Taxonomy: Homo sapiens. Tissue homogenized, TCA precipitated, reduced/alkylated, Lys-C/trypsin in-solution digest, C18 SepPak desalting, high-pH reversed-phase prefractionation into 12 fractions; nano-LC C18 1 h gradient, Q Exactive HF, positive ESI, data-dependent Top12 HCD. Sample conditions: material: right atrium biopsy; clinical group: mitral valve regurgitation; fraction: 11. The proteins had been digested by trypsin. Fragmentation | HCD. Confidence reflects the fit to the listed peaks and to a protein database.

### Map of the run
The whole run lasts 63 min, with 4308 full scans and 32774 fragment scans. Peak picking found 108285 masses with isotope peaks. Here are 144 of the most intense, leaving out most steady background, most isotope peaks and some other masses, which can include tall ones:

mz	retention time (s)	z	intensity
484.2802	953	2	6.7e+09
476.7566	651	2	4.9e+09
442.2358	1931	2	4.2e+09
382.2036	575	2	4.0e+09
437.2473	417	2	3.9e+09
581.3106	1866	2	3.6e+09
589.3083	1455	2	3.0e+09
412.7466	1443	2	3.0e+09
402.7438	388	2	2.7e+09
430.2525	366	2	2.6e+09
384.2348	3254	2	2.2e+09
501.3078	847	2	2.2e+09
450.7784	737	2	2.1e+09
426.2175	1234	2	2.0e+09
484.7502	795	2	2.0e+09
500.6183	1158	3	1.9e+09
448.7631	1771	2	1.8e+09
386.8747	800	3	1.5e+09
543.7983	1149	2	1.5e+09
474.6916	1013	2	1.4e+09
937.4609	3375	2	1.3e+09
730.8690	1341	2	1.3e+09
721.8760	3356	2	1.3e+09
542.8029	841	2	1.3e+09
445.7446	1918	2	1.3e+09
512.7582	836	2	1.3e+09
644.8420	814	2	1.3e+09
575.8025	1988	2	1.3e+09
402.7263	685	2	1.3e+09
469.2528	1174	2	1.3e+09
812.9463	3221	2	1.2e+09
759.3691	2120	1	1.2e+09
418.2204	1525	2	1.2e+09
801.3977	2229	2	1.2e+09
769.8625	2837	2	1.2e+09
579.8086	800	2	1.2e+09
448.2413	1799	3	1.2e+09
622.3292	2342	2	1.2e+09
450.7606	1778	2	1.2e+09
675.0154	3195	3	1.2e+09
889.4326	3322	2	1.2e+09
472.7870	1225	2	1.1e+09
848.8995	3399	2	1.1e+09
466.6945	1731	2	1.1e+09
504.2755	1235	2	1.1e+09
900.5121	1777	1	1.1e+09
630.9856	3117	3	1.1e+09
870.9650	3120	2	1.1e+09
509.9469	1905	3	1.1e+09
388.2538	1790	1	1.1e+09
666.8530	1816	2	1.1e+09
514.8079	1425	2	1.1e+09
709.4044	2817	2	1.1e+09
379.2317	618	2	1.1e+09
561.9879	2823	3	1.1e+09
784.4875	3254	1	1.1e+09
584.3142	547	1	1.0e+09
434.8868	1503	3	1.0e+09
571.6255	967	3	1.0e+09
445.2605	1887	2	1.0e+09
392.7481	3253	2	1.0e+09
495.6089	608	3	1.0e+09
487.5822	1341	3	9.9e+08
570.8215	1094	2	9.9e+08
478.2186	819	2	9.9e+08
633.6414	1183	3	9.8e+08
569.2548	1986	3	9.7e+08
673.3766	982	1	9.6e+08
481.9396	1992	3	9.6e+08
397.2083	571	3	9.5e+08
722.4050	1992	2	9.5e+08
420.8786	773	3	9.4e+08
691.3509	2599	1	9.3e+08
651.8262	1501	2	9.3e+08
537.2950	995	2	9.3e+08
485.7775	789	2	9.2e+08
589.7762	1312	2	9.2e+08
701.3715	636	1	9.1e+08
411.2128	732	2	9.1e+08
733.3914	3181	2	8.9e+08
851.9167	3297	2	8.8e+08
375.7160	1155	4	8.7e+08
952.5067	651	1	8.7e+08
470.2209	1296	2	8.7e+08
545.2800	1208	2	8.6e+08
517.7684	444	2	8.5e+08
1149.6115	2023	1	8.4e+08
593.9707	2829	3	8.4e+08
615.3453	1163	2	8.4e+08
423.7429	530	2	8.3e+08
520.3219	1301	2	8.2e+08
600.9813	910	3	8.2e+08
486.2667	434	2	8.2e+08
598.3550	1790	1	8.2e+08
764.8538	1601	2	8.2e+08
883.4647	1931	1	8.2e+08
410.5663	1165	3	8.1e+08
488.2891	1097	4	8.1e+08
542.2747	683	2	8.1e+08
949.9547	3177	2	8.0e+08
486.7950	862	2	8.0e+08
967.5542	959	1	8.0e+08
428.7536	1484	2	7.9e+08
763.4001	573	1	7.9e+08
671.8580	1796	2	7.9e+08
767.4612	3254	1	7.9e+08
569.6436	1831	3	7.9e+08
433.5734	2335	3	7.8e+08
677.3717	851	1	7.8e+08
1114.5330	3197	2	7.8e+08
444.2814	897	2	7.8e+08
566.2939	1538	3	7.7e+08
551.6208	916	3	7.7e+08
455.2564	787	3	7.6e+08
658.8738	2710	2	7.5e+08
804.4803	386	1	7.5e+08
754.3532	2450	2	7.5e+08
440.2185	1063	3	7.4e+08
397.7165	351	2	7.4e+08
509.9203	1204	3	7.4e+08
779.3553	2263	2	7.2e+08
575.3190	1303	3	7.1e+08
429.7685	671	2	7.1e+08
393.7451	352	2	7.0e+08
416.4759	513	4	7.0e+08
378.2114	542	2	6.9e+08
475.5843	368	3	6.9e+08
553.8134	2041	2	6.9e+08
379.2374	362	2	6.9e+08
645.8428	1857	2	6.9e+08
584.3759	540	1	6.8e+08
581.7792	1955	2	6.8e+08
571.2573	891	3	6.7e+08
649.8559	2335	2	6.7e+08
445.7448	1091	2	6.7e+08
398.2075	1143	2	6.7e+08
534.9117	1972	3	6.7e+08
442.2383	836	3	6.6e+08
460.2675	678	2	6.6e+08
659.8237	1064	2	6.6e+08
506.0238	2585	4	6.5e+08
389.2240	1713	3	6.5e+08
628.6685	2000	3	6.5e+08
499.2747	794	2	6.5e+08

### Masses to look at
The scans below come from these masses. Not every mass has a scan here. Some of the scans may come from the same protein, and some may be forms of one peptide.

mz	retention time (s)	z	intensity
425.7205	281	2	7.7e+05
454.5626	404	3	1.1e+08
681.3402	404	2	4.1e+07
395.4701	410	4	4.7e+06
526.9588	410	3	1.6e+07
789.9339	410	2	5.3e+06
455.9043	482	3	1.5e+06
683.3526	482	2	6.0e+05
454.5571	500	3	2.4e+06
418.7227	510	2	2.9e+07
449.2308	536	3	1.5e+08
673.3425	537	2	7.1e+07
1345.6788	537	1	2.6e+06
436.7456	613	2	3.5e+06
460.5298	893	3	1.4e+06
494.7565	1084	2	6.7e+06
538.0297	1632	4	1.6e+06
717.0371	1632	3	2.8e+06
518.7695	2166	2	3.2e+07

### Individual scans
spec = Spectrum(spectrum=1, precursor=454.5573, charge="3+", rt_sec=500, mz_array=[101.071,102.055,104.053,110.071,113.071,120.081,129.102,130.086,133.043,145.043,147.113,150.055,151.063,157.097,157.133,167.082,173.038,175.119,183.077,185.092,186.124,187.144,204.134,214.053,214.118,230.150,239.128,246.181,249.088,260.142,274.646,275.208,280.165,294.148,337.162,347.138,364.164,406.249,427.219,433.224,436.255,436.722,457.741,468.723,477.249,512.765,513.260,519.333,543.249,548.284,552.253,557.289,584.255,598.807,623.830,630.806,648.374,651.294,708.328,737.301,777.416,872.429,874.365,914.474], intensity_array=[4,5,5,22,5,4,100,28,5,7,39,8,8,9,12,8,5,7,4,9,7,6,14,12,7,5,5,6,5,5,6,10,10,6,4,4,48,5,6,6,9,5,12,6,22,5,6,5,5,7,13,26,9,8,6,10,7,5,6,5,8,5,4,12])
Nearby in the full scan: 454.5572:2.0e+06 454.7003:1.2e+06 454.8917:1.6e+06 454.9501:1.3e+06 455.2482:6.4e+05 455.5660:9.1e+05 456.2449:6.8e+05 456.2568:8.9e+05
Top candidate: TM[Oxidation]AQHEELMKK - almost certain
What each peak is: 129.102 (y1-H2O); 147.113 (y1); 130.086 (y1-NH3); 557.289 (y9^2); 110.071 (imm. H); 457.741 (y7^2); 914.474 (y7); 275.208 (y2); 630.806 (y10^2); 185.092 (b2-CH4SO); 598.807 (y10-CH4SO^2); 777.416 (y6); 548.284 (y9-H2O^2); 648.374 (y5); 433.224 (p-CH4SO^3); 513.260 (y8-NH3^2); 102.055 (imm. E); 249.088 (b2); 406.249 (y3); 104.053 (imm. M); 512.765 (y8-H2O^2); 519.333 (y4); 337.162 (int(AQH)); 101.071 (imm. Q); 347.138 (int(M[Oxidation]AQ))

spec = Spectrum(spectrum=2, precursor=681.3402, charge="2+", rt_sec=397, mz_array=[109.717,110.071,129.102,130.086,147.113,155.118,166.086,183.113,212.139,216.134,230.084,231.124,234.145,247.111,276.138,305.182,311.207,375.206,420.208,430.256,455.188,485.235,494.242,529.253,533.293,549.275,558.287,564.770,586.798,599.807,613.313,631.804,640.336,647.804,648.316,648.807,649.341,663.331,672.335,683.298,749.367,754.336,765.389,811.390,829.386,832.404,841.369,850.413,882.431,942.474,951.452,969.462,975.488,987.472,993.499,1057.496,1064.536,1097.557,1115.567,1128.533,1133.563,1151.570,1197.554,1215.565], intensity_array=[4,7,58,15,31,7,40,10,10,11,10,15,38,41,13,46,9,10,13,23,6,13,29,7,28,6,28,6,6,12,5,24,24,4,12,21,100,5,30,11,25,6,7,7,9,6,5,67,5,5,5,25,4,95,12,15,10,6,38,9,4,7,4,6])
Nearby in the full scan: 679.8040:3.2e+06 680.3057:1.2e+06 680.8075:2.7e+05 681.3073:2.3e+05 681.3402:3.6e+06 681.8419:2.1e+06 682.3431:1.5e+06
Top candidate: VM[Oxidation]KHTTDLDASK - almost certain
What each peak is: 649.341 (p-CH4SO^2); 987.472 (y9); 850.413 (y8); 129.102 (y1-H2O); 305.182 (y3); 247.111 (b2); 234.145 (y2); 1115.567 (y10); 147.113 (y1); 672.335 (p-H2O^2); 494.242 (y9^2); 558.287 (y10^2); 533.293 (y5); 749.367 (y7); 969.462 (y9-H2O); 631.804 (y11^2); 130.086 (y1-NH3); 1057.496 (b9); 276.138 (int(M[Oxidation]K)); 420.208 (y4); 485.235 (y9-H2O^2); 599.807 (y11-CH4SO^2); 993.499 (b9-CH4SO); 648.316 (y6); 216.134 (y2-H2O); 375.206 (b3); 1064.536 (b10-CH4SO); 183.113 (b2-CH4SO); 829.386 (b7); 311.207 (b3-CH4SO); 1128.533 (b10); 1151.570 (b11-CH4SO); 765.389 (b7-CH4SO); 110.071 (imm. H); 529.253 (b9^2); 1215.565 (b11); 832.404 (y8-H2O); 1097.557 (y10-H2O); 455.188 (int(HTTD)); 564.770 (b10^2); 942.474 (b8); 613.313 (b5); 1197.554 (b11-H2O)

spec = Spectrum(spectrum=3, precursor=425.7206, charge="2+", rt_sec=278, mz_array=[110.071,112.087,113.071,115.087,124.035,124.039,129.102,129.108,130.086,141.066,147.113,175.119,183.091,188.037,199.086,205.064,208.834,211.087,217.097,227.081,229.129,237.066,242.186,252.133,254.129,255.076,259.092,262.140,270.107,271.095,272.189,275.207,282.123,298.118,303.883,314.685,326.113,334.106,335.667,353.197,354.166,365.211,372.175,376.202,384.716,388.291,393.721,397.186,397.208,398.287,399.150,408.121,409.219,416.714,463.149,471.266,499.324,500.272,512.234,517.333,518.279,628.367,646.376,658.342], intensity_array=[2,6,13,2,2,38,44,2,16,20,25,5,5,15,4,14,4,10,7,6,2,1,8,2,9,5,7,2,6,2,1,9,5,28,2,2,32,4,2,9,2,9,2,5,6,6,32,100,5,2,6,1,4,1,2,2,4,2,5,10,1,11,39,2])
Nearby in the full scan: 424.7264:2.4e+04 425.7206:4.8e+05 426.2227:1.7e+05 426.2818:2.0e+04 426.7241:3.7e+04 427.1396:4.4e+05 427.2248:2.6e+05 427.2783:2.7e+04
Top candidate: GM[Oxidation]EELKK - almost certain
What each peak is: 129.102 (y1-H2O); 646.376 (y5); 393.721 (p-CH4SO^2); 147.113 (y1); 141.066 (b2-CH4SO); 130.086 (y1-NH3); 205.064 (b2); 628.367 (y5-H2O); 517.333 (y4); 365.211 (y6-CH4SO^2); 275.207 (y2); 388.291 (y3); 399.150 (b4-CH4SO); 270.107 (b3-CH4SO); 397.208 (y6^2); 512.234 (b5-CH4SO); 334.106 (b3); 499.324 (y4-H2O); 372.175 (int(EEL)); 463.149 (b4); 354.166 (int(EEL-H2O)); 500.272 (int(EELK)); 314.685 (y5-H2O^2); 416.714 (p-H2O^2)

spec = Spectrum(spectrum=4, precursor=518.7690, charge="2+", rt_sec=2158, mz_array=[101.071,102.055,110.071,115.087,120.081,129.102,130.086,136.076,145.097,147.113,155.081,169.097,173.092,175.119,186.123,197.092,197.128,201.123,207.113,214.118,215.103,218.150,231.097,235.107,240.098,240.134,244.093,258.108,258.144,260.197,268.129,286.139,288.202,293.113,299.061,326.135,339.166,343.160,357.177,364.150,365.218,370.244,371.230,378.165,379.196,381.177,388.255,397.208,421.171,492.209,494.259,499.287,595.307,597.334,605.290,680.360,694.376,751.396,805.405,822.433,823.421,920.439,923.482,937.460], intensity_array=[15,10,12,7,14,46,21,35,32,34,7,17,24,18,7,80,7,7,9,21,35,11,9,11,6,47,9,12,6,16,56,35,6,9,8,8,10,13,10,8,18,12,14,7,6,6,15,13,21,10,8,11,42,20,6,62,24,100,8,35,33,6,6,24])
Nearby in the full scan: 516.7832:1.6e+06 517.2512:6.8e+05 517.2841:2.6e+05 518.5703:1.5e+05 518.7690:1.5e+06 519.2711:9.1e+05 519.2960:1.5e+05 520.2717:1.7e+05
Top candidate: [Acetyl]-ATAAYEQLK - almost certain
What each peak is: 751.396 (y6); 197.092 (b2-H2O); 680.360 (y5); 268.129 (b3-H2O); 129.102 (y1-H2O); 822.433 (y7); 286.139 (b3); 215.103 (b2); 136.076 (imm. Y); 147.113 (y1); 145.097 (int(TA-CO)); 173.092 (int(TA)); 421.171 (int(YEQ)); 130.086 (y1-NH3); 260.197 (y2); 101.071 (imm. Q); 388.255 (y3); 371.230 (y3-NH3); 370.244 (y3-H2O); 258.108 (int(EQ)); 235.107 (int(AY)); 499.287 (y4-H2O); 492.209 (int(AYEQ)); 102.055 (imm. E); 357.177 (b4); 339.166 (b4-H2O); 293.113 (int(YE)); 207.113 (int(AY-CO)); 805.405 (y7-NH3); 364.150 (int(AYE)); 155.081 (int(TA-H2O)); 923.482 (y8); 240.098 (int(EQ-H2O)); 258.144 (a3)

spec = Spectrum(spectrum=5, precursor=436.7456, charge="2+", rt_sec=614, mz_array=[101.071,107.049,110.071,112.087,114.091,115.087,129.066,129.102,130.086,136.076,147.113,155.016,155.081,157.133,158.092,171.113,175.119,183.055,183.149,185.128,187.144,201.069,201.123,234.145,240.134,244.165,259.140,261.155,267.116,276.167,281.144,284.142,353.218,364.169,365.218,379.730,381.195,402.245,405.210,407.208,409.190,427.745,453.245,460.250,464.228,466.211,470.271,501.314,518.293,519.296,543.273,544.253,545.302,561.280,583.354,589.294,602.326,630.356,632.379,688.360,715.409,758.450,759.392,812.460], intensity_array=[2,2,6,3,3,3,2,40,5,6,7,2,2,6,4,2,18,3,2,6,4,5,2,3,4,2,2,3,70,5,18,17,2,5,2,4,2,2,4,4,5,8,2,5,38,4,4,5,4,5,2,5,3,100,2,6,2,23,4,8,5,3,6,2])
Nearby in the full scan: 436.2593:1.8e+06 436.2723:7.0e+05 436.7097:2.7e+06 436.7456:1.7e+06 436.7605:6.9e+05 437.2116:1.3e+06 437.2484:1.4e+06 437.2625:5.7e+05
Top candidate: IAVEAQNK - highly likely
What each peak is: 129.102 (y1-H2O); 688.360 (y6); 147.113 (y1); 157.133 (a2); 589.294 (y5); 185.128 (b2); 759.392 (y7); 460.250 (y4); 130.086 (y1-NH3); 261.155 (y2); 101.071 (imm. Q)

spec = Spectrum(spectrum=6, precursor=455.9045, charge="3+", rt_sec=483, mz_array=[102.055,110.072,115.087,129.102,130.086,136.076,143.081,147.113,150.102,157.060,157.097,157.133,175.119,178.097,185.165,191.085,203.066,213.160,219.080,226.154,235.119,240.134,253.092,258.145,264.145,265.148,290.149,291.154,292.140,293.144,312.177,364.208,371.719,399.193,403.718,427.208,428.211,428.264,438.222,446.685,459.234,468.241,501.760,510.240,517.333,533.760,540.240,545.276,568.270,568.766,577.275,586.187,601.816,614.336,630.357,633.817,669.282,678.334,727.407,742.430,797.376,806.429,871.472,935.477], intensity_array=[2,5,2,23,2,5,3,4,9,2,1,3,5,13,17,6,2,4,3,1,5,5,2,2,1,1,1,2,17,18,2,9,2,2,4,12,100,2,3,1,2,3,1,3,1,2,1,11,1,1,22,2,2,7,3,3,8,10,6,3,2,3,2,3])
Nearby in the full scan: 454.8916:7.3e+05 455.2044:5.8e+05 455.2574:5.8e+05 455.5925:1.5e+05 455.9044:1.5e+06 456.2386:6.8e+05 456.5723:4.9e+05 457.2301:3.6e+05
Top candidate: VISMEKGGNM[Oxidation]KR - almost certain
What each peak is: 577.275 (y10^2); 185.165 (a2); 545.276 (y10-CH4SO^2); 678.334 (y6); 614.336 (y6-CH4SO); 175.119 (y1); 213.160 (b2); 403.718 (y7^2); 806.429 (y7); 633.817 (y11^2); 468.241 (y8^2); 935.477 (y8); 742.430 (y7-CH4SO); 601.816 (y11-CH4SO^2); 871.472 (y8-CH4SO); 533.760 (y9^2); 459.234 (y8-H2O^2); 371.719 (y7-CH4SO^2); 102.055 (imm. E); 568.766 (y10-NH3^2); 501.760 (y9-CH4SO^2); 568.270 (y10-H2O^2)

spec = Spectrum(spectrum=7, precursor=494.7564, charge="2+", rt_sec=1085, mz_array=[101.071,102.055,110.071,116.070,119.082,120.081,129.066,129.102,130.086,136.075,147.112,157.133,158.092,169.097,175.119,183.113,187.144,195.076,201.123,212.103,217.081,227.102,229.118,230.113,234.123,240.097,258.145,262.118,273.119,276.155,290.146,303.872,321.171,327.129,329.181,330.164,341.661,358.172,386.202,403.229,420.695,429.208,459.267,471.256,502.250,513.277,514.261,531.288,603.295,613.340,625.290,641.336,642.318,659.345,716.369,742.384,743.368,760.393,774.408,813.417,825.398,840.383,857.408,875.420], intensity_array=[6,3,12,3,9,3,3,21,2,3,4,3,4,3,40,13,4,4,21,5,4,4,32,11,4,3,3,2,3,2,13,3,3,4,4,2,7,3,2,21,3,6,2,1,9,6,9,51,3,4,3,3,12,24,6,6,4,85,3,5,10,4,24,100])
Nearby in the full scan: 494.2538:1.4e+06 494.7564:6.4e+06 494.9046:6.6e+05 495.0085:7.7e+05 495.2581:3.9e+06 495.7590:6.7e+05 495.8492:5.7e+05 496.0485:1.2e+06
Top candidate: IDTQQLDR - almost certain
What each peak is: 875.420 (y7); 760.393 (y6); 531.288 (y4); 175.119 (y1); 229.118 (b2); 659.345 (y5); 857.408 (y7-H2O); 403.229 (y3); 201.123 (a2); 290.146 (y2); 642.318 (y5-NH3); 230.113 (int(TQ)); 514.261 (y4-NH3); 429.208 (y7-H2O^2); 101.071 (imm. Q); 513.277 (y4-H2O); 742.384 (y6-H2O); 212.103 (int(TQ-H2O)); 743.368 (y6-NH3); 217.081 (int(DT)); 158.092 (y1-NH3); 321.171 (y5-H2O^2); 641.336 (y5-H2O); 273.119 (y2-NH3); 358.172 (int(TQQ)); 386.202 (y3-NH3); 330.164 (b3); 471.256 (int(TQQL))

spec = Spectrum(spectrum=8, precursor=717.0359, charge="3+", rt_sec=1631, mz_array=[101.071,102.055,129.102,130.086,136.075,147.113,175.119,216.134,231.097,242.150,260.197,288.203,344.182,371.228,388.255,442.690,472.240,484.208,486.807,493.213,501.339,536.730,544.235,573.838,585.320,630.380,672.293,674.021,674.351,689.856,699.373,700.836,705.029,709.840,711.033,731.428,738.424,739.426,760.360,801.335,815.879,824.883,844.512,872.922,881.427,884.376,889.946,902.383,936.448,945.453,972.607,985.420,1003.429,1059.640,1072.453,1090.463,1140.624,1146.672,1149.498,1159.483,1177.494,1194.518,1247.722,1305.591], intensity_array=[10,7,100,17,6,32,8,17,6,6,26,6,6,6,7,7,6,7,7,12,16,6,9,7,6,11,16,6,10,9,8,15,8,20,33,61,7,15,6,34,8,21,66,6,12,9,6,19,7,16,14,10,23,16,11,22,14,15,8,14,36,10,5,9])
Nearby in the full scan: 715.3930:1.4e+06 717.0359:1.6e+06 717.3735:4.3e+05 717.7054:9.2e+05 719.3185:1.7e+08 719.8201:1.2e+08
Top candidate: EREEQETTSSKITELQLK - almost certain
What each peak is: 129.102 (y1-H2O); 844.512 (y7); 731.428 (y6); 1177.494 (b10); 801.335 (b6); 711.033 (p-H2O^3); 147.113 (y1); 260.197 (y2); 1003.429 (b8); 1090.463 (b9); 824.883 (b14^2); 709.840 (b12^2); 902.383 (b7); 130.086 (y1-NH3); 216.134 (int(SK)); 501.339 (y4); 672.293 (b5); 945.453 (b16^2); 1059.640 (y9); 700.836 (b12-H2O^2); 1146.672 (y10); 1159.483 (b10-H2O); 972.607 (y8); 881.427 (b15^2); 493.213 (b8-H2O^2); 1072.453 (b9-H2O); 630.380 (y5); 101.071 (imm. Q); 674.351 (y17^3 iso1); 985.420 (b8-H2O); 884.376 (b7-H2O); 544.235 (b4); 1305.591 (b11); 1149.498 (a10); 815.879 (b14-H2O^2); 573.838 (y10^2); 442.690 (b7-H2O^2); 486.807 (y8^2); 388.255 (y3); 936.448 (b16-H2O^2); 102.055 (a1); 472.240 (int(TELQ)); 760.360 (b13^2); 242.150 (int(LQ)); 371.228 (y3-NH3); 231.097 (int(ET)); 674.021 (y17^3); 536.730 (b9-H2O^2); 344.182 (int(ITE)); 872.922 (b15-NH3^2); 1247.722 (y11)

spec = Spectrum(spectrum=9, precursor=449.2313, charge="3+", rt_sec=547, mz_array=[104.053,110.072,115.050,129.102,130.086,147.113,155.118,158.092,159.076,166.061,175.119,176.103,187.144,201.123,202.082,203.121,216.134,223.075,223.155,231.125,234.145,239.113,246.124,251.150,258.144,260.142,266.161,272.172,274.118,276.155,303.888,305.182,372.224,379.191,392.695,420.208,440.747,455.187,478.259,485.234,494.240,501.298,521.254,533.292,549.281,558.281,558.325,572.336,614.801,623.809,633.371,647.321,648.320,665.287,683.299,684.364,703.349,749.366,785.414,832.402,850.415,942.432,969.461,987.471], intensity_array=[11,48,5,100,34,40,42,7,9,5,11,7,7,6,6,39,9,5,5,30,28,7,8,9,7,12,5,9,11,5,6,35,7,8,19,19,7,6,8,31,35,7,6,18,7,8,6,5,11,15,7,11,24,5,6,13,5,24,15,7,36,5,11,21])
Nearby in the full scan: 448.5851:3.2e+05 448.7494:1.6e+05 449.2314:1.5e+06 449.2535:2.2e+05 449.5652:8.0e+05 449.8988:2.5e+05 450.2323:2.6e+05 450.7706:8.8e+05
Relative to scan 2, this peptide measures about 15.99 Da lighter. Shared peaks include that scan's y3, y4, y5, y6, y7, y8, y9 and y9^2. Moved by the same mass, divided by the ion's charge: that scan's b9^2 to 521.254, y11^2 to 623.809.
Top candidate: VMKHTTDLDASK - almost certain
What each peak is: 129.102 (y1-H2O); 110.072 (imm. H); 147.113 (y1); 203.121 (a2); 850.415 (y8); 305.182 (y3); 494.240 (y9^2); 130.086 (y1-NH3); 485.234 (y9-H2O^2); 234.145 (y2); 749.366 (y7); 648.320 (y6); 987.471 (y9); 420.208 (y4); 533.292 (y5); 623.809 (y11^2); 260.142 (int(MK)); 614.801 (y11-H2O^2); 969.461 (y9-H2O); 104.053 (imm. M); 159.076 (int(AS)); 216.134 (y2-H2O); 478.259 (b4-H2O); 239.113 (int(HT)); 832.402 (y8-H2O); 258.144 (y5-H2O^2); 549.281 (y10-H2O^2); 521.254 (b9^2); 455.187 (int(HTTD)); 266.161 (int(KH))

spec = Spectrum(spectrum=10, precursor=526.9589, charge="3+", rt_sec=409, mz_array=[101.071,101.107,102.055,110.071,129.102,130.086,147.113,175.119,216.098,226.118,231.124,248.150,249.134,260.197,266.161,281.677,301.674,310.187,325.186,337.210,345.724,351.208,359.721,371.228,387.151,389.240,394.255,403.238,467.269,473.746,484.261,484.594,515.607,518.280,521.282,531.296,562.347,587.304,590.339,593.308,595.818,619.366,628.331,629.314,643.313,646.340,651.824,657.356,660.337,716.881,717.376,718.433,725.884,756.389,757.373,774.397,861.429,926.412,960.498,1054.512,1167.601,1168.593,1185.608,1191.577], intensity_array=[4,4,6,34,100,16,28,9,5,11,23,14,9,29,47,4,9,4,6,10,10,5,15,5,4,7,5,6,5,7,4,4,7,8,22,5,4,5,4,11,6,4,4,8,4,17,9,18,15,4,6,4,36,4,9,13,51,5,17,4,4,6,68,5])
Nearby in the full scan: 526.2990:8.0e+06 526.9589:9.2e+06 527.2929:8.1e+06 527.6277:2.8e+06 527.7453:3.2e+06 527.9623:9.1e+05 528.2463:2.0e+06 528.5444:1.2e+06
Top candidate: KHKPQVSQQEELK - almost certain
What each peak is: 129.102 (y1-H2O); 1185.608 (y10); 861.429 (y7); 266.161 (b2); 725.884 (y12^2); 110.071 (imm. H); 260.197 (y2); 147.113 (y1); 521.282 (p-NH3^3); 657.356 (y11^2); 646.340 (y5); 960.498 (y8); 130.086 (y1-NH3); 660.337 (b11^2); 359.721 (b6^2); 248.150 (b2-H2O); 774.397 (y6); 226.118 (int(PQ)); 593.308 (y10^2); 651.824 (b11-NH3^2); 249.134 (b2-NH3); 757.373 (y6-NH3); 301.674 (b5-NH3^2); 518.280 (y4); 629.314 (y5-NH3); 389.240 (y3); 595.818 (b10^2); 1168.593 (y10-NH3); 403.238 (b7^2); 717.376 (y12-NH3^2); 102.055 (imm. E); 325.186 (int(PQV)); 371.228 (y3-H2O); 216.098 (int(SQ)); 531.296 (b9^2); 351.208 (b6-NH3^2); 394.255 (b3); 467.269 (b8^2); 587.304 (b10-NH3^2); 310.187 (b5^2); 619.366 (b5); 484.594 (y12^3 iso1); 1167.601 (y10-H2O); 628.331 (y5-H2O); 484.261 (y12^3); 387.151 (int(QEE)); 716.881 (b12^2); 101.071 (imm. Q); 756.389 (y6-H2O); 718.433 (b6); 101.107 (a1)

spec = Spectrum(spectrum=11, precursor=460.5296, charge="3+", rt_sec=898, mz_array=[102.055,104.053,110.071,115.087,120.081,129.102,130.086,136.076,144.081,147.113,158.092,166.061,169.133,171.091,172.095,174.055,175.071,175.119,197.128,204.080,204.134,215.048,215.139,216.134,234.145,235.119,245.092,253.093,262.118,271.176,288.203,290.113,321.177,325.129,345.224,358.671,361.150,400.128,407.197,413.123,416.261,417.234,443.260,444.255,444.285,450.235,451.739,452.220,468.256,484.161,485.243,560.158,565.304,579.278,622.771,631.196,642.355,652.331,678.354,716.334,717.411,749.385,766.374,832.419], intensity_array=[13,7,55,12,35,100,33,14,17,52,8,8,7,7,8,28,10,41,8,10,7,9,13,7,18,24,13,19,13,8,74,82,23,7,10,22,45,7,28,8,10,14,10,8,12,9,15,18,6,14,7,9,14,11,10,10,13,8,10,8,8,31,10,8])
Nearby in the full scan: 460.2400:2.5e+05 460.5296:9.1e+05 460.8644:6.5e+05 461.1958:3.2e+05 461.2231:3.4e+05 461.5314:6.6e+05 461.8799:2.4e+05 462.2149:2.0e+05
Top candidate: AC[Carbamidomethyl]DHM[Oxidation]PSLMSSK - almost certain
What each peak is: 129.102 (y1-H2O); 110.071 (imm. H); 147.113 (y1); 130.086 (y1-NH3); 749.385 (y7); 321.177 (y3); 452.220 (y4); 234.145 (y2); 565.304 (y5); 484.161 (b4); 204.080 (a2); 631.196 (b5); 560.158 (int(C[Carbamidomethyl]DHM[Oxidation])); 413.123 (int(C[Carbamidomethyl]DH)); 832.419 (y8-CH4SO); 652.331 (y6); 400.128 (int(DHM[Oxidation])); 216.134 (y2-H2O); 104.053 (imm. M)

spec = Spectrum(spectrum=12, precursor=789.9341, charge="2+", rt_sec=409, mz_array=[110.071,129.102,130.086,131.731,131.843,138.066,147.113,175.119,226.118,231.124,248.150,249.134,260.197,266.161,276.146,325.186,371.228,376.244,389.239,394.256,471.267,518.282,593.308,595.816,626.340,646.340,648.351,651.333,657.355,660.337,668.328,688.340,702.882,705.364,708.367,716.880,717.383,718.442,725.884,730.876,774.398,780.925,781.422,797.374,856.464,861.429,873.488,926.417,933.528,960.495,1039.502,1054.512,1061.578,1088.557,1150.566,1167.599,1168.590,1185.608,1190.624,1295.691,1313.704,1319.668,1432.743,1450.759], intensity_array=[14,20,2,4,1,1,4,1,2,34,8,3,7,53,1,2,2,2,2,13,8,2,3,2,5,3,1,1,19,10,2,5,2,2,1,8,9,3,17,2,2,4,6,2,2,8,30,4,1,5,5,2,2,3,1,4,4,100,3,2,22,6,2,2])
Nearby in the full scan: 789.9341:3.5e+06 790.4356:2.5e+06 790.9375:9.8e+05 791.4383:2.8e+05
Same neutral mass as scan 10, in a different charge state and at about the same time. Recurring here: that scan's y5, y6, y7, y8, y10, y10^2, y11^2 and y12^2.
Top candidate: KHKPQVSQQEELK - almost certain
What each peak is: 1185.608 (y10); 266.161 (b2); 1313.704 (y11); 129.102 (y1-H2O); 657.355 (y11^2); 725.884 (y12^2); 110.071 (imm. H); 394.256 (b3); 660.337 (b11^2); 717.383 (b12^2 iso1); 248.150 (b2-H2O); 861.429 (y7); 716.880 (b12^2); 260.197 (y2); 781.422 (p-NH3^2); 1319.668 (b11); 960.495 (y8); 780.925 (p-H2O^2); 1168.590 (y10-NH3); 1167.599 (y10-H2O); 147.113 (y1); 249.134 (b2-NH3); 1190.624 (b10); 646.340 (y5); 593.308 (y10^2); 1088.557 (y9); 1432.743 (b12); 130.086 (y1-NH3); 518.282 (y4); 1450.759 (y12); 389.239 (y3); 595.816 (b10^2); 325.186 (int(PQV)); 774.398 (y6); 1295.691 (y11-H2O); 376.244 (b3-H2O); 371.228 (y3-H2O); 226.118 (int(PQ)); 1061.578 (b9); 933.528 (b8); 651.333 (b11-H2O^2); 648.351 (y11-H2O^2); 708.367 (b12-NH3^2)

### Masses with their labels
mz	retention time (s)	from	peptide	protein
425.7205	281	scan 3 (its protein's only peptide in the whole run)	GM[Oxidation]EELKK	TCERG1 (rests on one peptide)
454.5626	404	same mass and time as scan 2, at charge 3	VM[Oxidation]KHTTDLDASK	CKMT2
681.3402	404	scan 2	VM[Oxidation]KHTTDLDASK	CKMT2
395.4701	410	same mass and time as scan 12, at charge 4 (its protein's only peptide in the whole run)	KHKPQVSQQEELK	UQCC6 (rests on one peptide)
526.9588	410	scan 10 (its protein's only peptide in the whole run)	KHKPQVSQQEELK	UQCC6 (rests on one peptide)
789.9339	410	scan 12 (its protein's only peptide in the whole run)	KHKPQVSQQEELK	UQCC6 (rests on one peptide)
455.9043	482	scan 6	VISMEKGGNM[Oxidation]KR	CKMT2 (or a close relative)
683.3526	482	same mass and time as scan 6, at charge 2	VISMEKGGNM[Oxidation]KR	CKMT2 (or a close relative)
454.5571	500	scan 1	TM[Oxidation]AQHEELMKK	TPR
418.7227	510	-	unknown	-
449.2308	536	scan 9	VMKHTTDLDASK	CKMT2
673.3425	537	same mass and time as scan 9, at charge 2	VMKHTTDLDASK	CKMT2
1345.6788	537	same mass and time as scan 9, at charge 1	VMKHTTDLDASK	CKMT2
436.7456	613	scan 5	IAVEAQNK	TPR
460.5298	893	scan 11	AC[Carbamidomethyl]DHM[Oxidation]PSLMSSK	PLVAP
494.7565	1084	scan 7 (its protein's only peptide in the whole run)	IDTQQLDR	PCM1 (rests on one peptide)
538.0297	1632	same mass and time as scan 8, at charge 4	EREEQETTSSKITELQLK	TPR
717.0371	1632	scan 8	EREEQETTSSKITELQLK	TPR
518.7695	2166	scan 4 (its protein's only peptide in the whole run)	[Acetyl]-ATAAYEQLK	SACM1L (rests on one peptide)

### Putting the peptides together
- Scans 1, 5 and 8: 3 peptides of Nucleoprotein TPR (TPR, P12270). These scans cover residues 565-582, 1074-1081 and 1255-1265 of its 2363 residues.
- Scans 2, 6 and 9: 2 peptides of Creatine kinase S-type, mitochondrial (CKMT2, P17540). These scans cover residues 138-149 and 271-282 of its 419 residues. 1 of the peptides could also come from a close relative.